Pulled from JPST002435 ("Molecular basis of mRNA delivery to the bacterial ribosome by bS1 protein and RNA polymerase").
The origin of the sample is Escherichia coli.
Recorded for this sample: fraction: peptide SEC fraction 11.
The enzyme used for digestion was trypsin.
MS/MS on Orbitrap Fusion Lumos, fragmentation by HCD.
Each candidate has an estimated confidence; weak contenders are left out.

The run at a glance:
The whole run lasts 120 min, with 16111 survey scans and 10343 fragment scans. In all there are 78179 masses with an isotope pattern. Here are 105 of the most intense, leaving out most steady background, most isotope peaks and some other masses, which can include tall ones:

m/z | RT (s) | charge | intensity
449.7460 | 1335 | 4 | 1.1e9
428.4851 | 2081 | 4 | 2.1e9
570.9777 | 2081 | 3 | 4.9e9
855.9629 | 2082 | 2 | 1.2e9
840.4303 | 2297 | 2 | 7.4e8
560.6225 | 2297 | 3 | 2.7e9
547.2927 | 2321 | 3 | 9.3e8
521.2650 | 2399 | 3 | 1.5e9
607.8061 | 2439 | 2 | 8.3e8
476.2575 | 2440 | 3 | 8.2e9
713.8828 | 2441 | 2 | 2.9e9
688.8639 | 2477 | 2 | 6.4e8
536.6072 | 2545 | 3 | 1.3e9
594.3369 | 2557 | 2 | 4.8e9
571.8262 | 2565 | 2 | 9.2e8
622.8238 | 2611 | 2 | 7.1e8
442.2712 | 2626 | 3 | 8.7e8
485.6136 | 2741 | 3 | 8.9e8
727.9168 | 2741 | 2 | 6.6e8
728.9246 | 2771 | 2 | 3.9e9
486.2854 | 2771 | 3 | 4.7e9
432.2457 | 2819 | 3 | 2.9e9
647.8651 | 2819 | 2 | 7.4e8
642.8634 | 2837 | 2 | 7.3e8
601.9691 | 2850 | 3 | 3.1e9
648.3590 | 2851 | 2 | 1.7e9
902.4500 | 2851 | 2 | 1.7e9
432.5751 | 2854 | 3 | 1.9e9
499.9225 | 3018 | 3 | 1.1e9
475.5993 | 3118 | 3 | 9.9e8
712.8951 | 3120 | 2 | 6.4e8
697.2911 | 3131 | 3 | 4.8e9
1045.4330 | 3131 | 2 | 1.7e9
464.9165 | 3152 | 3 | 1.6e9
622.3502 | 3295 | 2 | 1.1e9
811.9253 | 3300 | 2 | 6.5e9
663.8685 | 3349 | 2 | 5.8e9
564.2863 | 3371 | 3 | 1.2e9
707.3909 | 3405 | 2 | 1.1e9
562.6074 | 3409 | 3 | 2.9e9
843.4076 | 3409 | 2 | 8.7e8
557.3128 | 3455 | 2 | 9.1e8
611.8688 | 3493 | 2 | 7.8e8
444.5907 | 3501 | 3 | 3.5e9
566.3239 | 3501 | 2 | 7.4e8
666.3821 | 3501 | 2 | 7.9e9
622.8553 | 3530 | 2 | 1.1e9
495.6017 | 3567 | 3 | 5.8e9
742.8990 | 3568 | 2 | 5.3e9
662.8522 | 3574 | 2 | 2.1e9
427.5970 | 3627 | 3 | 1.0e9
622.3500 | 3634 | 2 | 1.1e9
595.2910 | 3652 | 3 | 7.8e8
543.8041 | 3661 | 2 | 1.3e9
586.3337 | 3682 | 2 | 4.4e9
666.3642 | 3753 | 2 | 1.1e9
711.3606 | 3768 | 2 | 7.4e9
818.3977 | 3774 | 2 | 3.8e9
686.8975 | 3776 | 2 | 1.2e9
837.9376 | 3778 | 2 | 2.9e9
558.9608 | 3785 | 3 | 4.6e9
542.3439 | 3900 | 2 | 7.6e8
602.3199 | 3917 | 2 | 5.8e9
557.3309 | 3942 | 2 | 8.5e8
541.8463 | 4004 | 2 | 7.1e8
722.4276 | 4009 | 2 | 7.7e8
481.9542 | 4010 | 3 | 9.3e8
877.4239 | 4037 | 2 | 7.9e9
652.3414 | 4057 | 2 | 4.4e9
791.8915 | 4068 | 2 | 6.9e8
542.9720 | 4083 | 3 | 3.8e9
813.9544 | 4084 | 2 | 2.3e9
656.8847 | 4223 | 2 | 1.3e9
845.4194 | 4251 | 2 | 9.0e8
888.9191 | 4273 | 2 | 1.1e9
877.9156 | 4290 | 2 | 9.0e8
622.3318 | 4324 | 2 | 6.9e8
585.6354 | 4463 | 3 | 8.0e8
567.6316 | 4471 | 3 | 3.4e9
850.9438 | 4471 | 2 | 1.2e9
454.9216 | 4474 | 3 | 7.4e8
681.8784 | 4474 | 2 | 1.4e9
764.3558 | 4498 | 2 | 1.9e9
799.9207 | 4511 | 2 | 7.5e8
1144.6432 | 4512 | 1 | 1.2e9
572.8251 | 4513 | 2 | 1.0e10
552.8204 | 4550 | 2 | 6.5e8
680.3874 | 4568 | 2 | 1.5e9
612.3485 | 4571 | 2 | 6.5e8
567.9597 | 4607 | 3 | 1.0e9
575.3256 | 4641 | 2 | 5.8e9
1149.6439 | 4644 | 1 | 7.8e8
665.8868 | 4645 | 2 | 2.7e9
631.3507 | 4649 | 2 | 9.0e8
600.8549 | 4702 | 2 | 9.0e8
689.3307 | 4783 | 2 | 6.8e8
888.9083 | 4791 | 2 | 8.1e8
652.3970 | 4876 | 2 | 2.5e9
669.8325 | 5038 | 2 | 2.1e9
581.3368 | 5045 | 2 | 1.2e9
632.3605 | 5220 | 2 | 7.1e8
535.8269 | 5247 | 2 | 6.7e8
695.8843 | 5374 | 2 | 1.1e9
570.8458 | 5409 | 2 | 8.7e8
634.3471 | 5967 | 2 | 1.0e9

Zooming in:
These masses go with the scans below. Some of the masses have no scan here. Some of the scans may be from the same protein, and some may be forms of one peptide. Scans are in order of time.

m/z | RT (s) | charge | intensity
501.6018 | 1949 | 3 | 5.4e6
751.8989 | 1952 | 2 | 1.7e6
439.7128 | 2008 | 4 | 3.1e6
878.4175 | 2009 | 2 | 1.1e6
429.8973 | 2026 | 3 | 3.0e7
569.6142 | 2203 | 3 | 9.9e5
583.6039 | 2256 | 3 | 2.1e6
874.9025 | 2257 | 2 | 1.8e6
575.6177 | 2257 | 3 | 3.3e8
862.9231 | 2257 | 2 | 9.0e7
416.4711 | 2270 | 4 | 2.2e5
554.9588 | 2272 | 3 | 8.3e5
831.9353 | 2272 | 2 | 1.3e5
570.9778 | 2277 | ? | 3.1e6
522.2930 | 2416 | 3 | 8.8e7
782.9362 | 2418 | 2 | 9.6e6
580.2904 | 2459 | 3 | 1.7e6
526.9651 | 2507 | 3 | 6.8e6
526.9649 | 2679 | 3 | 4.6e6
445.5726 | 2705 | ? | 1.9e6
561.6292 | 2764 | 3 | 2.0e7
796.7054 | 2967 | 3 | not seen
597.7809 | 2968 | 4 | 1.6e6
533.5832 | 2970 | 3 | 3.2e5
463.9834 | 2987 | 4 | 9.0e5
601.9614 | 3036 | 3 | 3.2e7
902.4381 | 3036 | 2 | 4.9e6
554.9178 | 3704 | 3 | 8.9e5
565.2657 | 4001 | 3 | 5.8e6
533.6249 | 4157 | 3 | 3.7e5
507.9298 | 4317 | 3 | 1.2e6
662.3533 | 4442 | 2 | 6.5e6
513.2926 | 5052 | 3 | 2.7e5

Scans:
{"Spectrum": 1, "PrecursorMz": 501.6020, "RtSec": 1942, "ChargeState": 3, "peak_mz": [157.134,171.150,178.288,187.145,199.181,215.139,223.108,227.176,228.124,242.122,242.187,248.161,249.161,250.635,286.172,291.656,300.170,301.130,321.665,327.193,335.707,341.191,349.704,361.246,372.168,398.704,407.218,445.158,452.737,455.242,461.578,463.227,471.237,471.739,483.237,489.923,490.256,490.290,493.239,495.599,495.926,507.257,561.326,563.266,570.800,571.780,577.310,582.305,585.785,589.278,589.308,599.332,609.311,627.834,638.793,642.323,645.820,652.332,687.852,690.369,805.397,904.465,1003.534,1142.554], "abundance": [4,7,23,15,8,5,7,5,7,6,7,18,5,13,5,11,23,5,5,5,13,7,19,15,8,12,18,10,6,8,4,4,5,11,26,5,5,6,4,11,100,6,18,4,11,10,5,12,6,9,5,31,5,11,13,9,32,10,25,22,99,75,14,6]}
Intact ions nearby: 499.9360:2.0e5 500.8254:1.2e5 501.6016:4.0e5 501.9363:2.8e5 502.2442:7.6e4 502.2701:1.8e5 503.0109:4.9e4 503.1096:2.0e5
Annotated peaks: 248.161 is y2 +TK; 361.246 is y3 +L; 490.290 is y4 +E; 561.326 is y5 +A; 690.369 is y6 +E; 805.397 is y7 +D; 904.465 is y8 +V; 452.737 is y8²⁺; 1003.534 is y9 +V; 570.800 is y10²⁺ +H; 652.332 is y11²⁺ +Y; 687.852 is y12²⁺ +A; 250.635 is b4²⁺; 599.332 is b5 +V; 300.170 is b5²⁺; 349.704 is b6²⁺ +V; 407.218 is b7²⁺ +D; 471.739 is b8²⁺ +E; 507.257 is b9²⁺ +A; 1142.554 is b10 +E; 571.780 is b10²⁺; 483.237 is b4-NH3; 242.122 is b4-NH3²⁺; 582.305 is b5-NH3; 291.656 is b5-NH3²⁺; 341.191 is b6-NH3²⁺; 398.704 is b7-NH3²⁺; 463.227 is b8-NH3²⁺; 563.266 is b10-NH3²⁺; 495.599 is p-H2O³⁺; 495.926 is p-NH3³⁺; 187.145 is int. LT-CO; 215.139 is int. LT; 301.130 is int. YH; 372.168 is int. AYH; 445.158 is int. DEAE; 471.237 is int. AYHV
ID: KAYHVVDEAELTK
Conf.: confident
Protein: Uncharacterized tRNA/rRNA methyltransferase YfiF (yfiF, P0AGJ6)

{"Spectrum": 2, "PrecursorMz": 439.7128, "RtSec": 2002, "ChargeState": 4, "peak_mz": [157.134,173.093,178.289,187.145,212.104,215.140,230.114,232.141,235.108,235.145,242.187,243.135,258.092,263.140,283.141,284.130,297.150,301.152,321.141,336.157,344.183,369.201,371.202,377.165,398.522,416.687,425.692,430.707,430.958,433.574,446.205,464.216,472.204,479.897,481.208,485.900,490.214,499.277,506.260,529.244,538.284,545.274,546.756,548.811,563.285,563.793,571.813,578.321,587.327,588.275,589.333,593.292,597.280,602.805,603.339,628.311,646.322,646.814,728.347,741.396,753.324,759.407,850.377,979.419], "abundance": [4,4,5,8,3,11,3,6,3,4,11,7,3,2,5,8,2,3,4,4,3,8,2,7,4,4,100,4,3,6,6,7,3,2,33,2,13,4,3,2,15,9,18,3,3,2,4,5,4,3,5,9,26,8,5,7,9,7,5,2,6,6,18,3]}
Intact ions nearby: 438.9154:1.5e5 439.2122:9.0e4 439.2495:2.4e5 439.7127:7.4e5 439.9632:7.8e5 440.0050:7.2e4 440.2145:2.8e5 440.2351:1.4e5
Annotated peaks: 232.141 is y2 +GR; 369.201 is y3 +H; 506.260 is y4 +H; 593.292 is y5 +S; 297.150 is y5²⁺; 753.324 is y6 +C[Carbamidomethyl]; 377.165 is y6²⁺; 850.377 is y7 +P; 425.692 is y7²⁺; 284.130 is y7³⁺; 979.419 is y8 +E; 490.214 is y8²⁺; 546.756 is y9²⁺ +L; 597.280 is y10²⁺ +T; 398.522 is y10³⁺; 646.814 is y11²⁺ +V; 728.347 is y12²⁺ +Y; 485.900 is y12³⁺; 230.114 is b3 +GAT; 301.152 is b4 +A; 464.216 is b5 +Y; 563.285 is b6 +V; 416.687 is y7-H2O²⁺; 481.208 is y8-H2O²⁺; 588.275 is y10-H2O²⁺; 212.104 is b3-H2O; 283.141 is b4-H2O; 446.205 is b5-H2O; 545.274 is b6-H2O; 646.322 is b7-H2O; 759.407 is b8-H2O; 173.093 is int. AT; 187.145 is int. TL-CO; 215.140 is int. TL; 235.108 is int. AY; 235.145 is int. YV-CO; 243.135 is int. LE; 258.092 is int. PC[Carbamidomethyl]; 263.140 is int. YV; 336.157 is int. TAY; 344.183 is int. TLE
ID: GATAYVTLEPC[Carbamidomethyl]SHHGR
Conf.: confident
Protein: Riboflavin biosynthesis protein RibD (ribD, P25539)

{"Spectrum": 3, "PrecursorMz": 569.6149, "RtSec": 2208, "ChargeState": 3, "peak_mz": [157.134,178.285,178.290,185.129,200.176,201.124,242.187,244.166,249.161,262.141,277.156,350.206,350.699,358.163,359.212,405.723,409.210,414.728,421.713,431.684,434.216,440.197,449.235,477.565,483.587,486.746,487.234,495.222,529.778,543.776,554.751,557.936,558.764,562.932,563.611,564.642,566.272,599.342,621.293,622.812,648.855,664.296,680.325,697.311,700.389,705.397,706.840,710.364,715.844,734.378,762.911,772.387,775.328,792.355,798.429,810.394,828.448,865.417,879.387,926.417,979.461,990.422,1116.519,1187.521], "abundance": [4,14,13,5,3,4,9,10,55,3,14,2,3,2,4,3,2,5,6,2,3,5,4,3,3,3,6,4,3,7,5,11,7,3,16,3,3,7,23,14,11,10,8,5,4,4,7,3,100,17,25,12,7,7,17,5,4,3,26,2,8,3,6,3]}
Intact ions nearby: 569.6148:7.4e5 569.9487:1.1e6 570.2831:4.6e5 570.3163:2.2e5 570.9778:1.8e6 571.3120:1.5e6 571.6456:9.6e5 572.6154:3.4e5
Annotated peaks: 262.141 is y2 +DK; 409.210 is y3 +F; 664.296 is y6 +DGT[Dehydrated]; 792.355 is y7 +Q; 879.387 is y8 +S; 440.197 is y8²⁺; 554.751 is y10²⁺ +TQ; 242.187 is b2 +LK; 599.342 is b5 +DLE; 700.389 is b6 +T; 350.699 is b6²⁺; 828.448 is b7 +Q; 414.728 is b7²⁺; 775.328 is y7-NH3; 431.684 is y8-NH3²⁺; 990.422 is y9-NH3; 495.222 is y9-H2O²⁺; 405.723 is b7-H2O²⁺; 449.235 is b8-H2O²⁺; 563.611 is p-H2O³⁺; 358.163 is int. DLE
ID: LKDLETQSQDGT[Dehydrated]FDK
Conf.: possible
Competing matches: LKDLETQSQD[Dehydrated]GTFDK [unlikely]
The site of the modification is ambiguous.
Protein: Small ribosomal subunit protein uS2 (rpsB, P0A7V2)

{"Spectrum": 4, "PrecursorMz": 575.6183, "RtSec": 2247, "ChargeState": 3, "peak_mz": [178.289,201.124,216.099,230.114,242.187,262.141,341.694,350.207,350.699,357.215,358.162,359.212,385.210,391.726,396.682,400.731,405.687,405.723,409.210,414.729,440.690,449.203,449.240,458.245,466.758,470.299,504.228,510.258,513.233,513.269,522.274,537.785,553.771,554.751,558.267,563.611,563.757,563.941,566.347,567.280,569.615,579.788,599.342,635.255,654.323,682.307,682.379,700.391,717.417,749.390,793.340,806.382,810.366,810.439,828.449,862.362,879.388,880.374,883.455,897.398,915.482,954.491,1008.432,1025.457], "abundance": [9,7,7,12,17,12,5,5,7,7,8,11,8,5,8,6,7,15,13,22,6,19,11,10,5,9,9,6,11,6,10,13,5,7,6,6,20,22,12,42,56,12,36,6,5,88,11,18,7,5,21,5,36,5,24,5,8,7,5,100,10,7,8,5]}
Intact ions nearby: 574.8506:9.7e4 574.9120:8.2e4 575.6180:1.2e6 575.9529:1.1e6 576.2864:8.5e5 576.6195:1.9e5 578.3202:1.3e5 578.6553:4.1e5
Annotated peaks: 262.141 is y2 +DK; 409.210 is y3 +F; 510.258 is y4 +T; 567.280 is y5 +G; 682.307 is y6 +D; 810.366 is y7 +Q; 405.687 is y7²⁺; 897.398 is y8 +S; 449.203 is y8²⁺; 1025.457 is y9 +Q; 513.233 is y9²⁺; 563.757 is y10²⁺ +T; 806.382 is y14²⁺; 242.187 is b2 +LK; 357.215 is b3 +D; 470.299 is b4 +L; 599.342 is b5 +E; 700.391 is b6 +T; 350.699 is b6²⁺; 828.449 is b7 +Q; 414.729 is b7²⁺; 915.482 is b8 +S; 458.245 is b8²⁺; 522.274 is b9²⁺ +Q; 579.788 is b10²⁺ +D; 793.340 is y7-NH3; 396.682 is y7-H2O²⁺; 879.388 is y8-H2O; 880.374 is y8-NH3; 440.690 is y8-NH3²⁺; 1008.432 is y9-NH3; 504.228 is y9-H2O²⁺; 554.751 is y10-H2O²⁺; 682.379 is b6-H2O; 341.694 is b6-H2O²⁺; 810.439 is b7-H2O; 405.723 is b7-H2O²⁺; 449.240 is b8-H2O²⁺; 513.269 is b9-H2O²⁺; 569.615 is p-H2O³⁺; 216.099 is int. QS; 230.114 is int. TQ; 358.162 is int. DLE
ID: LKDLETQSQDGTFDK
Conf.: confident
Protein: Small ribosomal subunit protein uS2 (rpsB, P0A7V2)

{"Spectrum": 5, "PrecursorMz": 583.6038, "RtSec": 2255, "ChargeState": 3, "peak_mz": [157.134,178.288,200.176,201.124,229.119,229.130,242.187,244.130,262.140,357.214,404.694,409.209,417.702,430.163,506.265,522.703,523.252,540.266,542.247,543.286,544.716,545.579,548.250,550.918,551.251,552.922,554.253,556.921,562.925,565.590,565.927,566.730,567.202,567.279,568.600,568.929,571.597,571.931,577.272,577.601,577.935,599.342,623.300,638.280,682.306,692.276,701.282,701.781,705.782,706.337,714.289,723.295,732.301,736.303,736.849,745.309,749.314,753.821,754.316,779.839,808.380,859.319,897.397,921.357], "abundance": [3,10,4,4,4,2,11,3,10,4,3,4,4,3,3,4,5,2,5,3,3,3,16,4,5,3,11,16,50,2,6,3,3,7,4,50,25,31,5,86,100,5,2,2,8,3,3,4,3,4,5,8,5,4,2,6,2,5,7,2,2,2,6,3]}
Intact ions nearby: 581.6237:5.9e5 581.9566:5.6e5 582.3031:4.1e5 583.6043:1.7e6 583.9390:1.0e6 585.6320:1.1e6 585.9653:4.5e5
Against scan 4, this peptide measures about 23.96 Da heavier. Recurring here: scan 4's b2, b3, y2, y3, y5, y6 and y8. Shifted by that mass: that scan's b5 to 623.300.
Annotated peaks: 262.140 is y2 +DK; 409.209 is y3 +F; 567.279 is y5 +GT; 682.306 is y6 +D; 897.397 is y8 +SQ; 754.316 is y13²⁺; 242.187 is b2 +LK; 357.214 is b3 +D; 623.300 is b5 +LE[Cation:Al]; 244.130 is y2-H2O; 745.309 is y13-H2O²⁺; 706.337 is b6-H2O; 417.702 is b7-H2O²⁺; 577.601 is p-H2O³⁺; 201.124 is int. DL-CO; 229.119 is int. DL; 577.935 is p-H2O³⁺ iso1
ID: LKDLETQSQDGTFDK with an aluminium ion in place of three protons (+23.958 Da) (unlocalised)
Conf.: probable
Protein: Small ribosomal subunit protein uS2 (rpsB, P0A7V2)

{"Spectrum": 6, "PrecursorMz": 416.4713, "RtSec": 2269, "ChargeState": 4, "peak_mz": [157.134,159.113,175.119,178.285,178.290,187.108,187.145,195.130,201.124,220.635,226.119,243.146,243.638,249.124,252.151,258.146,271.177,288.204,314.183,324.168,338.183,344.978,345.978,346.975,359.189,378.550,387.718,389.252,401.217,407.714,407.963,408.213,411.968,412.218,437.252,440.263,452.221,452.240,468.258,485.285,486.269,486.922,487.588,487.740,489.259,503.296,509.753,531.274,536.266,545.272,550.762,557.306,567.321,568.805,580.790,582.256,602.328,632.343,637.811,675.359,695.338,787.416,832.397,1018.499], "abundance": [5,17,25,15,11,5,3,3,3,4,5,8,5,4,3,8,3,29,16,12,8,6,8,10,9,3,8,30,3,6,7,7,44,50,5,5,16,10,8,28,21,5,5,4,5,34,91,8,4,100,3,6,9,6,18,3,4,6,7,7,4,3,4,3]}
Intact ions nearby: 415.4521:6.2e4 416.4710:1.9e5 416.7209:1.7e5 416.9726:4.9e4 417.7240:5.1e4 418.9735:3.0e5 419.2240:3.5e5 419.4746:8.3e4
Annotated peaks: 175.119 is y1 +R; 288.204 is y2 +L; 389.252 is y3 +T; 195.130 is y3²⁺; 503.296 is y4 +N; 252.151 is y4²⁺; 187.108 is b2 +SV; 324.168 is b3 +H; 437.252 is b4 +I; 675.359 is b6 +TH; 338.183 is b6²⁺; 387.718 is b7²⁺ +V; 452.240 is b8²⁺ +E; 1018.499 is b9 +D; 509.753 is b9²⁺; 545.272 is b10²⁺ +A; 580.790 is b11²⁺ +A; 637.811 is b12²⁺ +N; 271.177 is y2-NH3; 485.285 is y4-H2O; 486.269 is y4-NH3; 243.146 is y4-H2O²⁺; 243.638 is y4-NH3²⁺; 557.306 is y5-NH3; 314.183 is y6-H2O²⁺; 536.266 is b10-H2O²⁺; 159.113 is a2; 411.968 is p-H2O⁴⁺; 412.218 is p-NH3⁴⁺; 489.259 is int. HITH
ID: SVHITHVEDAANTLR
Conf.: confident
Protein: D-tagatose-1,6-bisphosphate aldolase subunit GatZ (gatZ, P0C8J8)

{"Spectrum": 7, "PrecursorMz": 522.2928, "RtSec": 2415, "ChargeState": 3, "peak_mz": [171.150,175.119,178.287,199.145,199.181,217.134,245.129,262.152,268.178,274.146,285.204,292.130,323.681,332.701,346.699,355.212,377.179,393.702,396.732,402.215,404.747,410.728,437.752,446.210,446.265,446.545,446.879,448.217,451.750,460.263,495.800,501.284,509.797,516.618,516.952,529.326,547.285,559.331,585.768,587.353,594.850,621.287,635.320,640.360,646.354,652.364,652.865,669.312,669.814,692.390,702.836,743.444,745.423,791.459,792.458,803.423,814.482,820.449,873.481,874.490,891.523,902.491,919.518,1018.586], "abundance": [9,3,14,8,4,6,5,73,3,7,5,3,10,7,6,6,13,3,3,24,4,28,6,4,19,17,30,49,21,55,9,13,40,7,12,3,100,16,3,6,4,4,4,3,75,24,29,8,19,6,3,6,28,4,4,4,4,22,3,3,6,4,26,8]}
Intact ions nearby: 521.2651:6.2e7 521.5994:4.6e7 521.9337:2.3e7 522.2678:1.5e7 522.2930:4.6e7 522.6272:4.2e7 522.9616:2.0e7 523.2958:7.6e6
Annotated peaks: 175.119 is y1 +R; 262.152 is y2 +S; 377.179 is y3 +D; 448.217 is y4 +A; 547.285 is y5 +V; 274.146 is y5²⁺; 646.354 is y6 +V; 323.681 is y6²⁺; 745.423 is y7 +V; 873.481 is y8 +Q; 285.204 is b2 +KR; 529.326 is b4 +PF; 692.390 is b5 +Y; 346.699 is b5²⁺; 820.449 is b6 +Q; 410.728 is b6²⁺; 919.518 is b7 +V; 460.263 is b7²⁺; 1018.586 is b8 +V; 509.797 is b8²⁺; 559.331 is b9²⁺ +V; 594.850 is b10²⁺ +A; 652.364 is b11²⁺ +D; 268.178 is b2-NH3; 803.423 is b6-NH3; 402.215 is b6-NH3²⁺; 902.491 is b7-NH3; 451.750 is b7-NH3²⁺; 501.284 is b8-NH3²⁺; 792.458 is a6; 891.523 is a7; 516.618 is p-NH3³⁺; 171.150 is int. VV-CO; 199.145 is int. VV; 217.134 is int. PF-CO; 245.129 is int. PF; 292.130 is int. YQ; 635.320 is int. PFYQV; 652.865 is b11²⁺ iso1; 874.490 is y8 iso1
ID: KRPFYQVVVADSR
Conf.: confident
Protein: Small ribosomal subunit protein bS16 (rpsP, P0A7T5)

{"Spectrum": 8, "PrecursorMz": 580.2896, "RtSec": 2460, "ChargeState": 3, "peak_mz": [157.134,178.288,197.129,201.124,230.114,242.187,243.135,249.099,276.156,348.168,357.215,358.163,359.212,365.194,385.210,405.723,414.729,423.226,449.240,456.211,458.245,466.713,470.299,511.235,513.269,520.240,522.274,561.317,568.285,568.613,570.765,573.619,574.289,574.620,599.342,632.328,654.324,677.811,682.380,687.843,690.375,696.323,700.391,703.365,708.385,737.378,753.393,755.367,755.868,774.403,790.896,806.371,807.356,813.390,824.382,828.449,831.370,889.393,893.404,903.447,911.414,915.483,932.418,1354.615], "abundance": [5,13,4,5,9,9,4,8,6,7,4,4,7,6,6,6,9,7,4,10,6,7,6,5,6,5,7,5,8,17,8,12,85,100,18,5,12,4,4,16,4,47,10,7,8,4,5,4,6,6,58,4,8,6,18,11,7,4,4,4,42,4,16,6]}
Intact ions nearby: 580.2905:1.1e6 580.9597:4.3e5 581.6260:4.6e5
Annotated peaks: none made
ID: none found

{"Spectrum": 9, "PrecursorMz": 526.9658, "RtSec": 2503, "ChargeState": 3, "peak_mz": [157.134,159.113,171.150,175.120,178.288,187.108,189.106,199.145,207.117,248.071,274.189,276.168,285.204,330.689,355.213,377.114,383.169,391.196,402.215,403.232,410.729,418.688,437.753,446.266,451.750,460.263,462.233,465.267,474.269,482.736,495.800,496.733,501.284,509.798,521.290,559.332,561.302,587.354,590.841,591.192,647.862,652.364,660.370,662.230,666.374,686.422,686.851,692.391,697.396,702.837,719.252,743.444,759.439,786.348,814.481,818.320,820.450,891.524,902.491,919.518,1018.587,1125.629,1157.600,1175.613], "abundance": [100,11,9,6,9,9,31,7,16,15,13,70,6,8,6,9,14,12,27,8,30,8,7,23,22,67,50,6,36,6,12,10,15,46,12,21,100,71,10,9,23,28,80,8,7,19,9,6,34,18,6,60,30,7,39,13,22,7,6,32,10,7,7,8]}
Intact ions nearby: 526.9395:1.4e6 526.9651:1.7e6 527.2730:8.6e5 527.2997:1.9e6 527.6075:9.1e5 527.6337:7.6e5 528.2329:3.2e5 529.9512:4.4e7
Relative to scan 7, the neutral mass is about 14.02 Da heavier. The peaks in common include scan 7's b6, b6²⁺, b7, b7²⁺, b8, b8²⁺, b9²⁺ and b11²⁺. Moved by the same mass: that scan's y2 to 276.168, y3 to 391.196, y4 to 462.233, y5 to 561.302, y6 to 660.370.
Annotated peaks: 276.168 is y2 +SR[Methyl]; 391.196 is y3 +D; 462.233 is y4 +A; 561.302 is y5 +V; 660.370 is y6 +V; 330.689 is y6²⁺; 759.439 is y7 +V; 285.204 is b2 +KR; 692.391 is b5 +PFY; 820.450 is b6 +Q; 410.729 is b6²⁺; 919.518 is b7 +V; 460.263 is b7²⁺; 1018.587 is b8 +V; 509.798 is b8²⁺; 559.332 is b9²⁺ +V; 652.364 is b11²⁺ +AD; 402.215 is b6-NH3²⁺; 902.491 is b7-NH3; 451.750 is b7-NH3²⁺; 501.284 is b8-NH3²⁺; 891.524 is a7; 521.290 is p-NH3³⁺; 171.150 is int. VV-CO; 199.145 is int. VV
ID: KRPFYQVVVADSR[Methyl]
Conf.: likely
Protein: Small ribosomal subunit protein bS16 (rpsP, P0A7T5), if the peptide is right

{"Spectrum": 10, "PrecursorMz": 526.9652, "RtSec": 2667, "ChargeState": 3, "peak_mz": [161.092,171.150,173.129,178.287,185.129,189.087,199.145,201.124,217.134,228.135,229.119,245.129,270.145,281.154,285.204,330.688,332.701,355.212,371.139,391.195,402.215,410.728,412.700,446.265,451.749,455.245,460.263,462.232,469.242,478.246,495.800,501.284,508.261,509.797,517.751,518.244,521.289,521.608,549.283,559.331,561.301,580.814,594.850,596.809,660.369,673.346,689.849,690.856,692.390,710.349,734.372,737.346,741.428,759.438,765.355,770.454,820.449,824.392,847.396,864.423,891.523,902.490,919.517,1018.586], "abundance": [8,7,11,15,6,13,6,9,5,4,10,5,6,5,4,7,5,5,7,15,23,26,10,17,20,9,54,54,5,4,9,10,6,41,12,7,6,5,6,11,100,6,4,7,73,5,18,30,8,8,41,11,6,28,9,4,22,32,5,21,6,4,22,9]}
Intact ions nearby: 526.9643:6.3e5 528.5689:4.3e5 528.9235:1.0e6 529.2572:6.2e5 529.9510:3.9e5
Annotated peaks: none made
ID: unassigned

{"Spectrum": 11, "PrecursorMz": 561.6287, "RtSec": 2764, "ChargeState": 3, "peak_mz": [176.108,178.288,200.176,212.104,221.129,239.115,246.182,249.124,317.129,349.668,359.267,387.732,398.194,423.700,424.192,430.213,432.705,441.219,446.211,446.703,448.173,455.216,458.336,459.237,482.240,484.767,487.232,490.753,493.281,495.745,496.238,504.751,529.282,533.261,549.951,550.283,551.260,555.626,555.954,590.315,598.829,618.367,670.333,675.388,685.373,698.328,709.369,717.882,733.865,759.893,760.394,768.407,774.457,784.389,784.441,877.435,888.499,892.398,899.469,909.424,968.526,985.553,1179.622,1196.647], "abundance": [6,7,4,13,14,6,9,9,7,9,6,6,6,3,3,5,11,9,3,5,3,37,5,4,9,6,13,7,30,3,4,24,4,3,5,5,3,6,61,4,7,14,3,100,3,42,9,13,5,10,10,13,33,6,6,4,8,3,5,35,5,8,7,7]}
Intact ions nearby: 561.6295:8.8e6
Annotated peaks: 246.182 is y2 +VK; 359.267 is y3 +I; 458.336 is y4 +V; 618.367 is y5 +C[Carbamidomethyl]; 675.388 is y6 +G; 774.457 is y7 +V; 387.732 is y7²⁺; 888.499 is y8 +N; 985.553 is y9 +P; 493.281 is y9²⁺; 1196.647 is y11 +PN; 598.829 is y11²⁺; 717.882 is y13²⁺ +TH; 768.407 is y14²⁺ +T; 249.124 is b2 +FT; 487.232 is b4 +TH; 698.328 is b6 +PN; 349.668 is b6²⁺; 398.194 is b7²⁺ +P; 909.424 is b8 +N; 455.216 is b8²⁺; 504.751 is b9²⁺ +V; 533.261 is b10²⁺ +G; 968.526 is y9-NH3; 484.767 is y9-NH3²⁺; 1179.622 is y11-NH3; 590.315 is y11-NH3²⁺; 709.369 is y13-NH3²⁺; 892.398 is b8-NH3; 446.211 is b8-H2O²⁺; 446.703 is b8-NH3²⁺; 495.745 is b9-H2O²⁺; 496.238 is b9-NH3²⁺; 221.129 is a2; 459.237 is a4; 670.333 is a6; 555.626 is p-H2O³⁺; 555.954 is p-NH3³⁺; 212.104 is int. PN; 239.115 is int. TH; 317.129 is int. VGC[Carbamidomethyl]; 430.213 is int. GC[Carbamidomethyl]VI
ID: FTTHPNPNVGC[Carbamidomethyl]VIVK
Conf.: confident
Protein: Riboflavin biosynthesis protein RibD (ribD, P25539)

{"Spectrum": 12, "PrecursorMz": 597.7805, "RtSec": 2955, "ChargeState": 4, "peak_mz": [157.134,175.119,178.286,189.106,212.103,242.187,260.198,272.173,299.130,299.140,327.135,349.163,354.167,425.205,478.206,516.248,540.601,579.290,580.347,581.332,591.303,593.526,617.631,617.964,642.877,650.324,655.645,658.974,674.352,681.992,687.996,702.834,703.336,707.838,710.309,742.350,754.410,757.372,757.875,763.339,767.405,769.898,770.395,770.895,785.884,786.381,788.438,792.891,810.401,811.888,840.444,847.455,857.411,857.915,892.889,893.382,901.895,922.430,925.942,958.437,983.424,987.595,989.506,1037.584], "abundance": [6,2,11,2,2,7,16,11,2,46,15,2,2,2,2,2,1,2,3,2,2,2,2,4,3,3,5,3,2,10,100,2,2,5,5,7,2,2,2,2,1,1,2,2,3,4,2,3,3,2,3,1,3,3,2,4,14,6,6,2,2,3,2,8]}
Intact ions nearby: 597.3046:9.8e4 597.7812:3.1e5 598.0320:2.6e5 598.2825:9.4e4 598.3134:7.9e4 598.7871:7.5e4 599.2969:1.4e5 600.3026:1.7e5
Annotated peaks: 260.198 is y2 +IK; 989.506 is y8; 650.324 is y10²⁺ +FY; 707.838 is y11²⁺ +D; 757.372 is y12²⁺ +V; 792.891 is y13²⁺ +A; 857.411 is y14²⁺ +E; 925.942 is y15²⁺ +H; 617.631 is y15³⁺; 655.645 is y16³⁺ +N; 687.996 is y17³⁺ +P; 516.248 is y17⁴⁺; 742.350 is y18³⁺ +Y; 327.135 is b2 +YY; 710.309 is b17³⁺; 242.187 is y2-H2O; 299.140 is a2; 593.526 is p-NH3⁴⁺; 212.103 is int. PN; 349.163 is int. PNH; 478.206 is int. PNHE; 617.964 is y15³⁺ iso1; 757.875 is y12²⁺ iso1; 857.915 is y14²⁺ iso1
ID: YYPNHEAVDFYGHYKEDIK
Conf.: confident
Protein: 6-phospho-beta-glucosidase BglA (bglA, Q46829)

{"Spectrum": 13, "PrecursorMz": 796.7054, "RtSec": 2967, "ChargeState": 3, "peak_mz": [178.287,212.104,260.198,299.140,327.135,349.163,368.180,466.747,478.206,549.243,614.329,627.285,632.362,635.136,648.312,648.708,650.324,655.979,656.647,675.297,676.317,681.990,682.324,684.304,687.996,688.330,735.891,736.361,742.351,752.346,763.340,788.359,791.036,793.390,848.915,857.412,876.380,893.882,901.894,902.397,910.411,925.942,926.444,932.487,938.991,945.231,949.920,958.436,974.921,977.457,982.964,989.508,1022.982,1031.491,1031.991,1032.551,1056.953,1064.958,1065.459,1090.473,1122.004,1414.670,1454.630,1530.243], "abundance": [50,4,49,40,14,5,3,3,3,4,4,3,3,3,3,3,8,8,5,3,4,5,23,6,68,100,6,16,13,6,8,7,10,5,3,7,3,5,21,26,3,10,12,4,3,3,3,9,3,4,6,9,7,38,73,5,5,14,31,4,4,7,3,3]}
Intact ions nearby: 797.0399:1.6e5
The same neutral mass as scan 12, at another charge and at about the same time. The peaks in common include that scan's b2, y2, y8, y10²⁺, y14²⁺, y15²⁺, y17³⁺ and y18³⁺.
Annotated peaks: 260.198 is y2 +IK; 632.362 is y5 +KED; 932.487 is y7 +HY; 466.747 is y7²⁺; 989.508 is y8 +G; 650.324 is y10²⁺ +FY; 1414.670 is y11 +D; 857.412 is y14²⁺ +EAV; 925.942 is y15²⁺ +H; 982.964 is y16²⁺ +N; 1031.491 is y17²⁺ +P; 687.996 is y17³⁺; 742.351 is y18³⁺ +Y; 327.135 is b2 +YY; 675.297 is b5 +PNH; 1064.958 is b17²⁺; 1022.982 is y17-NH3²⁺; 299.140 is a2; 791.036 is p-NH3³⁺; 349.163 is int. PNH; 478.206 is int. PNHE; 549.243 is int. PNHEA; 648.312 is int. PNHEAV; 688.330 is y17³⁺ iso1; 926.444 is y15²⁺ iso1; 1031.991 is y17²⁺ iso1; 1065.459 is b17²⁺ iso1
ID: YYPNHEAVDFYGHYKEDIK
Conf.: confident
Protein: 6-phospho-beta-glucosidase BglA (bglA, Q46829)

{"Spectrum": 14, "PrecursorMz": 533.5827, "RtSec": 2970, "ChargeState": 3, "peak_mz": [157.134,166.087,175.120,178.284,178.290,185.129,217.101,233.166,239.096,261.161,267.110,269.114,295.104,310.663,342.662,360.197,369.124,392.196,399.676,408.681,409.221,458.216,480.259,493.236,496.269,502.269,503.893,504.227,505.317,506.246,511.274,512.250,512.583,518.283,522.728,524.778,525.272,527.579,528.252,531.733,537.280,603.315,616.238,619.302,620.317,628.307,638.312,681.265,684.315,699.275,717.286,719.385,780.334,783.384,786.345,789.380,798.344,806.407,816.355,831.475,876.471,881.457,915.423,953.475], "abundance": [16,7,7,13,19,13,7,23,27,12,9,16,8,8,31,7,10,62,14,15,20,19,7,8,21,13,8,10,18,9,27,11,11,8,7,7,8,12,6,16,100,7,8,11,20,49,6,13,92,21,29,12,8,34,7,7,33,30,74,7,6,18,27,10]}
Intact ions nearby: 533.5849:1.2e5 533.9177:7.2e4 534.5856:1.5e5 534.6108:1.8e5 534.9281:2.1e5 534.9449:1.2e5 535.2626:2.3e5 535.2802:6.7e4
Annotated peaks: 175.120 is y1 +R; 409.221 is y3 +SF; 480.259 is y4 +A; 537.280 is y5 +G; 684.315 is y6 +M[Oxidation]; 342.662 is y6²⁺; 783.384 is y7 +V; 392.196 is y7²⁺; 638.312 is y11²⁺; 267.110 is b2 +EH; 616.238 is b5 +GYE; 717.286 is b6 +T; 816.355 is b7 +V; 408.681 is b7²⁺; 915.423 is b8 +V; 458.216 is b8²⁺; 531.733 is b9²⁺ +M[Oxidation]; 620.317 is y6-CH4SO; 310.663 is y6-CH4SO²⁺; 719.385 is y7-CH4SO; 360.197 is y7-CH4SO²⁺; 699.275 is b6-H2O; 798.344 is b7-H2O; 399.676 is b7-H2O²⁺; 522.728 is b9-H2O²⁺; 512.250 is p-CH4SO³⁺; 527.579 is p-H2O³⁺; 512.583 is p-CH4SO³⁺ iso1
ID: EHGYETVVM[Oxidation]GASFR
Conf.: confident
Protein: Transaldolase B (talB, P0A871)

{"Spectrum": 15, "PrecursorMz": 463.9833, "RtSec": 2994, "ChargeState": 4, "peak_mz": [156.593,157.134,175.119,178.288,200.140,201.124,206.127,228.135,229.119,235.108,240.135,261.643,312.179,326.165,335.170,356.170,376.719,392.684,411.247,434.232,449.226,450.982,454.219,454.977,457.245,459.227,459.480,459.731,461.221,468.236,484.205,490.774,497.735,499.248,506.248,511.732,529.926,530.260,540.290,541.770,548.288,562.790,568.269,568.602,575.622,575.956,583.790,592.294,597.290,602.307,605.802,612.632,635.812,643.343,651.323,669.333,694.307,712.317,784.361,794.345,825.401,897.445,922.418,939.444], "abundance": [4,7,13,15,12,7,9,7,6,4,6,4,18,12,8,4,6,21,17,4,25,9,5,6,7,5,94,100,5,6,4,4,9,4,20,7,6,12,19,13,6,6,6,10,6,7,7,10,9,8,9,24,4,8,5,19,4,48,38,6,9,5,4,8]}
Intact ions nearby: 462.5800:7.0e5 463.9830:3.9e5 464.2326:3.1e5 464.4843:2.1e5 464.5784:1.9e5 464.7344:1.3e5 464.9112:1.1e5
Annotated peaks: 175.119 is y1 +R; 312.179 is y2 +H; 156.593 is y2²⁺; 411.247 is y3 +V; 206.127 is y3²⁺; 540.290 is y4 +E; 669.333 is y5 +E; 335.170 is y5²⁺; 784.361 is y6 +D; 392.684 is y6²⁺; 897.445 is y7 +I; 449.226 is y7²⁺; 506.248 is y8²⁺ +N; 562.790 is y9²⁺ +I; 575.622 is y14³⁺; 261.643 is y4-H2O²⁺; 651.323 is y5-H2O; 326.165 is y5-H2O²⁺; 497.735 is y8-NH3²⁺; 484.205 is b4-NH3; 597.290 is b5-NH3; 712.317 is b6-NH3; 356.170 is b6-H2O²⁺; 825.401 is b7-NH3; 939.444 is b8-NH3; 583.790 is b10-H2O²⁺; 459.480 is p-H2O⁴⁺; 459.731 is p-NH3⁴⁺; 200.140 is int. IN-CO; 201.124 is int. LD-CO; 228.135 is int. IN; 229.119 is int. LD; 575.956 is y14³⁺ iso1
ID: QDEKLDINIDEEVHR
Conf.: confident
Protein: Acetyl-coenzyme A carboxylase carboxyl transferase subunit alpha (accA, P0ABD6)

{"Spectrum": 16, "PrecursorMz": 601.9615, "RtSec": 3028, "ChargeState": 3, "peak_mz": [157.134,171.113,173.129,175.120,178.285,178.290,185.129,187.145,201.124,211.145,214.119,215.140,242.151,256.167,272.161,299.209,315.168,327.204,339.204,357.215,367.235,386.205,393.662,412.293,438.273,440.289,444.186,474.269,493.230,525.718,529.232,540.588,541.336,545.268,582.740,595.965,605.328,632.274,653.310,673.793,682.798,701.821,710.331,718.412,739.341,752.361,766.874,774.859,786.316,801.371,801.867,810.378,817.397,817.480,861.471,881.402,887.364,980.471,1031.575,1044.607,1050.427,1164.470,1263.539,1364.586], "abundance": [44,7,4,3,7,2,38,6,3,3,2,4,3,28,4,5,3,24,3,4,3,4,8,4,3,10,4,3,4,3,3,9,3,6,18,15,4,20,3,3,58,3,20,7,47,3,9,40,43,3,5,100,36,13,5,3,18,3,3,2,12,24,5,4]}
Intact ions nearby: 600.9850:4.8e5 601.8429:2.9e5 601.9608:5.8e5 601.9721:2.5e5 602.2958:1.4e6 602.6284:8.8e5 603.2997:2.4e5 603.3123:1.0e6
Annotated peaks: 175.120 is y1 +R; 529.232 is y4 +GHC[Carbamidomethyl]; 786.316 is y6 +PC[Carbamidomethyl]; 393.662 is y6²⁺; 887.364 is y7 +T; 444.186 is y7²⁺; 1050.427 is y8 +Y; 525.718 is y8²⁺; 1164.470 is y9 +N; 582.740 is y9²⁺; 1263.539 is y10 +V; 632.274 is y10²⁺; 1364.586 is y11 +T; 682.798 is y11²⁺; 739.341 is y12²⁺ +I; 774.859 is y13²⁺ +A; 810.378 is y14²⁺ +A; 540.588 is y14³⁺; 185.129 is b2 +AL; 256.167 is b3 +A; 327.204 is b4 +A; 440.289 is b5 +I; 541.336 is b6 +T; 673.793 is y11-H2O²⁺; 801.371 is y14-H2O²⁺; 801.867 is y14-NH3²⁺; 157.134 is a2; 299.209 is a4; 412.293 is a5; 173.129 is int. TV-CO; 187.145 is int. IT-CO; 201.124 is int. TV; 214.119 is int. VN; 215.140 is int. IT; 315.168 is int. TVN; 357.215 is int. AAIT
ID: ALAAITVNYTPC[Carbamidomethyl]GHC[Carbamidomethyl]R
Conf.: confident
Protein: Cytidine deaminase (cdd, Q8X648)

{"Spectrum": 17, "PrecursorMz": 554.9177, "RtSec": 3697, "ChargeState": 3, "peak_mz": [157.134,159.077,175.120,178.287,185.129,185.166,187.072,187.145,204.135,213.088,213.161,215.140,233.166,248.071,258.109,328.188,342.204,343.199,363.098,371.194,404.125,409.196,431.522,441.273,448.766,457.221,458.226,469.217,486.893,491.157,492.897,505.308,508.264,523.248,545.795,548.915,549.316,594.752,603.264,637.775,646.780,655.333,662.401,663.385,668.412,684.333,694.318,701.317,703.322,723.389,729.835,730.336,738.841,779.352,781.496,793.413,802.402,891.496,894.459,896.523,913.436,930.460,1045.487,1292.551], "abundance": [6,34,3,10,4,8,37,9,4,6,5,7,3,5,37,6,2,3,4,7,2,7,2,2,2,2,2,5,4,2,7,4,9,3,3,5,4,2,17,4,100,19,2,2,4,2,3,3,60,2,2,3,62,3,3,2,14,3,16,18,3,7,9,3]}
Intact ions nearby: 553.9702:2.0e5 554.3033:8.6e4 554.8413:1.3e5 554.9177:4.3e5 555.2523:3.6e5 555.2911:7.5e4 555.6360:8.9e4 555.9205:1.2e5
Annotated peaks: 175.120 is y1 +R; 409.196 is y3 +N[Ammonia-loss]H; 508.264 is y4 +V; 655.333 is y5 +F; 802.402 is y6 +F; 930.460 is y7 +Q; 1045.487 is y8 +D; 523.248 is y8²⁺; 603.264 is y9²⁺ +C[Carbamidomethyl]; 1292.551 is y10 +S; 646.780 is y10²⁺; 703.322 is y11²⁺ +L; 469.217 is y11³⁺; 738.841 is y12²⁺ +A; 492.897 is y12³⁺; 187.072 is b2 +DA; 258.109 is b3 +A; 371.194 is b4 +L; 458.226 is b5 +S; 913.436 is y7-NH3; 457.221 is y7-NH3²⁺; 594.752 is y9-NH3²⁺; 637.775 is y10-H2O²⁺; 694.318 is y11-H2O²⁺; 729.835 is y12-H2O²⁺; 159.077 is a2; 343.199 is a4; 548.915 is p-H2O³⁺; 157.134 is int. AL-CO; 185.129 is int. AL; 248.071 is int. SC[Carbamidomethyl]; 363.098 is int. SC[Carbamidomethyl]D; 404.125 is int. C[Carbamidomethyl]DQ; 491.157 is int. SC[Carbamidomethyl]DQ; 730.336 is y12-H2O²⁺ iso1
ID: DAALSC[Carbamidomethyl]DQFFVN[Ammonia-loss]HR
Conf.: likely
Protein: Small ribosomal subunit protein uS2 (rpsB, P0A7V2), if the peptide is right

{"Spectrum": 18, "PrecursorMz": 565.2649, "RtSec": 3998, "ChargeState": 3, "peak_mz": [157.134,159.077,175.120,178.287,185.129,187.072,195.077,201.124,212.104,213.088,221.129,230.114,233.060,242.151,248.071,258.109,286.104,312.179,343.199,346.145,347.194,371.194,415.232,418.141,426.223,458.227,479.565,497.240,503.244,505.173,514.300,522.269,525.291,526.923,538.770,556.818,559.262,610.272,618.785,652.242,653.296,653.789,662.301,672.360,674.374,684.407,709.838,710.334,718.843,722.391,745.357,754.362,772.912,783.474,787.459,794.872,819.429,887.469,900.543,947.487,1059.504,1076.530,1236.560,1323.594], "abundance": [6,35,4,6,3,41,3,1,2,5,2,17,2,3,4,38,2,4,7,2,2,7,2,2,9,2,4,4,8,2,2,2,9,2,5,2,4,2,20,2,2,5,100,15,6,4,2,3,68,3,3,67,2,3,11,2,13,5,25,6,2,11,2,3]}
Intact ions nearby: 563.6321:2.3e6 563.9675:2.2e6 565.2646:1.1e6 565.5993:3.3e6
Annotated peaks: none made
ID: not identified

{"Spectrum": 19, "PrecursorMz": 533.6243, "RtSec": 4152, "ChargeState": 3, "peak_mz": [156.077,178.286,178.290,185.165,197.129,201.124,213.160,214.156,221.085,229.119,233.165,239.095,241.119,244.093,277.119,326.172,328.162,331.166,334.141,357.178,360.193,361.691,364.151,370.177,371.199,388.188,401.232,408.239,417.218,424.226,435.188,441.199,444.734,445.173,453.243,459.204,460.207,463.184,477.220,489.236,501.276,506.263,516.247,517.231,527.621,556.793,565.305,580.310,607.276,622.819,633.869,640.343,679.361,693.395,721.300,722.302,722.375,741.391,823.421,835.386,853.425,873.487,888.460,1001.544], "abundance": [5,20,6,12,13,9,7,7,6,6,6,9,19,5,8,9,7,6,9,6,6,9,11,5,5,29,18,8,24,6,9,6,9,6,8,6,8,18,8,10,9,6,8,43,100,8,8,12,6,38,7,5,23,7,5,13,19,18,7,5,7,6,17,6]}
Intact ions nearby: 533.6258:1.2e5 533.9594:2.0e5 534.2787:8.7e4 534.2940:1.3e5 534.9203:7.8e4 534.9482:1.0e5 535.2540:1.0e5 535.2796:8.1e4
Annotated peaks: 640.343 is y5; 741.391 is y6 +T; 371.199 is y6²⁺; 888.460 is y7 +F; 444.734 is y7²⁺; 1001.544 is y8 +L; 501.276 is y8²⁺; 565.305 is y9²⁺ +Q; 622.819 is y10²⁺ +D; 679.361 is y11²⁺ +L; 453.243 is y11³⁺; 556.793 is y9-NH3²⁺; 580.310 is b5-H2O; 693.395 is b6-H2O; 214.156 is a2; 527.621 is p-H2O³⁺; 357.178 is int. LDQ
ID: QLLDQLFTEHQVK
Conf.: confident
Protein: Transcriptional activator protein LysR (lysR, P03030)

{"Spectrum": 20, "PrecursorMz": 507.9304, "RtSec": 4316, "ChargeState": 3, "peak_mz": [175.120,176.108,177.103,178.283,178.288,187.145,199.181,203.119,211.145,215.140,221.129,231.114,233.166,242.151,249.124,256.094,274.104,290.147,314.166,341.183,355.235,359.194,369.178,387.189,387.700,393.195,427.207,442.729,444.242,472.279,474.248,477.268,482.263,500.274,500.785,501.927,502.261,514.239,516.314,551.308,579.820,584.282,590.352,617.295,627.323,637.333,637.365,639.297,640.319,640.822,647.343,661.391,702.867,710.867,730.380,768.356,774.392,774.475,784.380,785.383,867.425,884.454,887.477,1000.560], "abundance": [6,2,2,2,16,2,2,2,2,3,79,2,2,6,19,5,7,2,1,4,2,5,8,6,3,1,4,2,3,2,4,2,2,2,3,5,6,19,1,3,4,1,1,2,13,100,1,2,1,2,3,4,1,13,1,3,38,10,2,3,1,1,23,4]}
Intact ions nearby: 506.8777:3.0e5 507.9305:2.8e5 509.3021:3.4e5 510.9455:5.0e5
Annotated peaks: 175.120 is y1 +R; 290.147 is y2 +D; 427.207 is y3 +H; 514.239 is y4 +S; 627.323 is y5 +I; 314.166 is y5²⁺; 774.392 is y6 +F; 387.700 is y6²⁺; 887.477 is y7 +I; 444.242 is y7²⁺; 1000.560 is y8 +I; 500.785 is y8²⁺; 551.308 is y9²⁺ +T; 579.820 is y10²⁺ +G; 637.333 is y11²⁺ +N[Deamidated]; 710.867 is y12²⁺ +F; 474.248 is y12³⁺; 249.124 is b2 +TF; 231.114 is b2-H2O; 617.295 is b6-H2O; 730.380 is b7-H2O; 221.129 is a2; 501.927 is p-H2O³⁺; 187.145 is int. TI-CO; 215.140 is int. TI; 256.094 is int. N[Deamidated]GT-H2O; 274.104 is int. N[Deamidated]GT; 387.189 is int. N[Deamidated]GTI; 502.261 is p-H2O³⁺ iso1
ID: TFN[Deamidated]GTIIFISHDR
Conf.: confident
Protein: ATP-binding protein Uup (uup, P43672)

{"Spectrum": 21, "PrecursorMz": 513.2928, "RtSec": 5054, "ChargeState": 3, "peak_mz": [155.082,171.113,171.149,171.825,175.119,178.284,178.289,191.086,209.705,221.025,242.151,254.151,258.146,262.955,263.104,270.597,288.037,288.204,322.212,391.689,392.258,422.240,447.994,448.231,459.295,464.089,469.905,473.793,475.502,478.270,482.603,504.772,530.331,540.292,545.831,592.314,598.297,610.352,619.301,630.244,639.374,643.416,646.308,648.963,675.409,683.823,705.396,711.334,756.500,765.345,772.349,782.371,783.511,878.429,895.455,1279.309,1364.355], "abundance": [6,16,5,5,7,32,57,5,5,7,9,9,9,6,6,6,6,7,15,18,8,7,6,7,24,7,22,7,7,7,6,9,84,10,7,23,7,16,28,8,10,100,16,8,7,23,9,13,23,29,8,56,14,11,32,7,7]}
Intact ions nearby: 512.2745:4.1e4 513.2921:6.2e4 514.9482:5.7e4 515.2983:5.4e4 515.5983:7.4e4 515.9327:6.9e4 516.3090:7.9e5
Annotated peaks: 459.295 is y4; 530.331 is y5 +A; 643.416 is y6 +I; 322.212 is y6²⁺; 756.500 is y7 +L; 155.082 is b2 +GP; 254.151 is b3 +V; 711.334 is b7; 782.371 is b8 +A; 895.455 is b9 +L; 258.146 is y2-NH3; 765.345 is b8-NH3; 878.429 is b9-NH3; 242.151 is int. LQ
ID: GPVVDENALIAALQK
Conf.: confident
Protein: Glyoxylate/hydroxypyruvate reductase B (tkrA, P58220) (or a close relative)

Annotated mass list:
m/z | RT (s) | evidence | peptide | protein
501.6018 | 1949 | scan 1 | KAYHVVDEAELTK | yfiF
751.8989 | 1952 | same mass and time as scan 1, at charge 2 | KAYHVVDEAELTK | yfiF
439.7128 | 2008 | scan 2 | GATAYVTLEPC[Carbamidomethyl]SHHGR | ribD
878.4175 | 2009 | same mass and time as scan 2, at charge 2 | GATAYVTLEPC[Carbamidomethyl]SHHGR | ribD
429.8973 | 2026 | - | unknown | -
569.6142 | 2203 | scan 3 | LKDLETQSQDGT[Dehydrated]FDK (site uncertain) | rpsB
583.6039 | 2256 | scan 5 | LKDLETQSQDGTFDK + an aluminium ion in place of three protons (+23.958 Da) (site open) | rpsB
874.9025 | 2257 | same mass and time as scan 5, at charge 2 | LKDLETQSQDGTFDK with an aluminium ion in place of three protons (+23.958 Da) (unlocalised) | rpsB
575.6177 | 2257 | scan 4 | LKDLETQSQDGTFDK | rpsB
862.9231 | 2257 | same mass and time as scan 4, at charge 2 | LKDLETQSQDGTFDK | rpsB
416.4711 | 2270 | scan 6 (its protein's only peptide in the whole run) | SVHITHVEDAANTLR | gatZ (rests on one peptide)
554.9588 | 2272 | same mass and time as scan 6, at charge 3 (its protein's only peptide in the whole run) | SVHITHVEDAANTLR | gatZ (rests on one peptide)
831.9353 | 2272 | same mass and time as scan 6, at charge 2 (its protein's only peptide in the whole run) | SVHITHVEDAANTLR | gatZ (rests on one peptide)
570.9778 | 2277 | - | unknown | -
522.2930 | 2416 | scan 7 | KRPFYQVVVADSR | rpsP
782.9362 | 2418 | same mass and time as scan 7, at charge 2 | KRPFYQVVVADSR | rpsP
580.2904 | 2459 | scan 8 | unknown | -
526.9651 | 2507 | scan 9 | KRPFYQVVVADSR[Methyl] (uncertain) | rpsP, if the peptide is right
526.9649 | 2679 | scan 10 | unknown | -
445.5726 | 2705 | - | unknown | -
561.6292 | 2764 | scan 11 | FTTHPNPNVGC[Carbamidomethyl]VIVK | ribD
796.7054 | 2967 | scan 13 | YYPNHEAVDFYGHYKEDIK | bglA
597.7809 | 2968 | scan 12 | YYPNHEAVDFYGHYKEDIK | bglA
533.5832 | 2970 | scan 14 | EHGYETVVM[Oxidation]GASFR | talB
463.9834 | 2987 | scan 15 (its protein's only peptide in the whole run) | QDEKLDINIDEEVHR | accA (rests on one peptide)
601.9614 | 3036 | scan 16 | ALAAITVNYTPC[Carbamidomethyl]GHC[Carbamidomethyl]R | cdd
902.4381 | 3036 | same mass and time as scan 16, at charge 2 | ALAAITVNYTPC[Carbamidomethyl]GHC[Carbamidomethyl]R | cdd
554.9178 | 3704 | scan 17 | DAALSC[Carbamidomethyl]DQFFVN[Ammonia-loss]HR (uncertain) | rpsB, if the peptide is right
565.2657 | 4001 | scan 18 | unknown | -
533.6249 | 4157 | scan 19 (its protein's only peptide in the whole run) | QLLDQLFTEHQVK | lysR (rests on one peptide)
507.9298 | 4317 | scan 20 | TFN[Deamidated]GTIIFISHDR | uup
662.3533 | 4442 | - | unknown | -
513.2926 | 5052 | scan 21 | GPVVDENALIAALQK | tkrA (or a close relative)

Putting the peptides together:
- Scans 2 and 11: 2 peptides of Riboflavin biosynthesis protein RibD (ribD, P25539). These scans cover residues 19-33 and 65-80 of its 367 residues.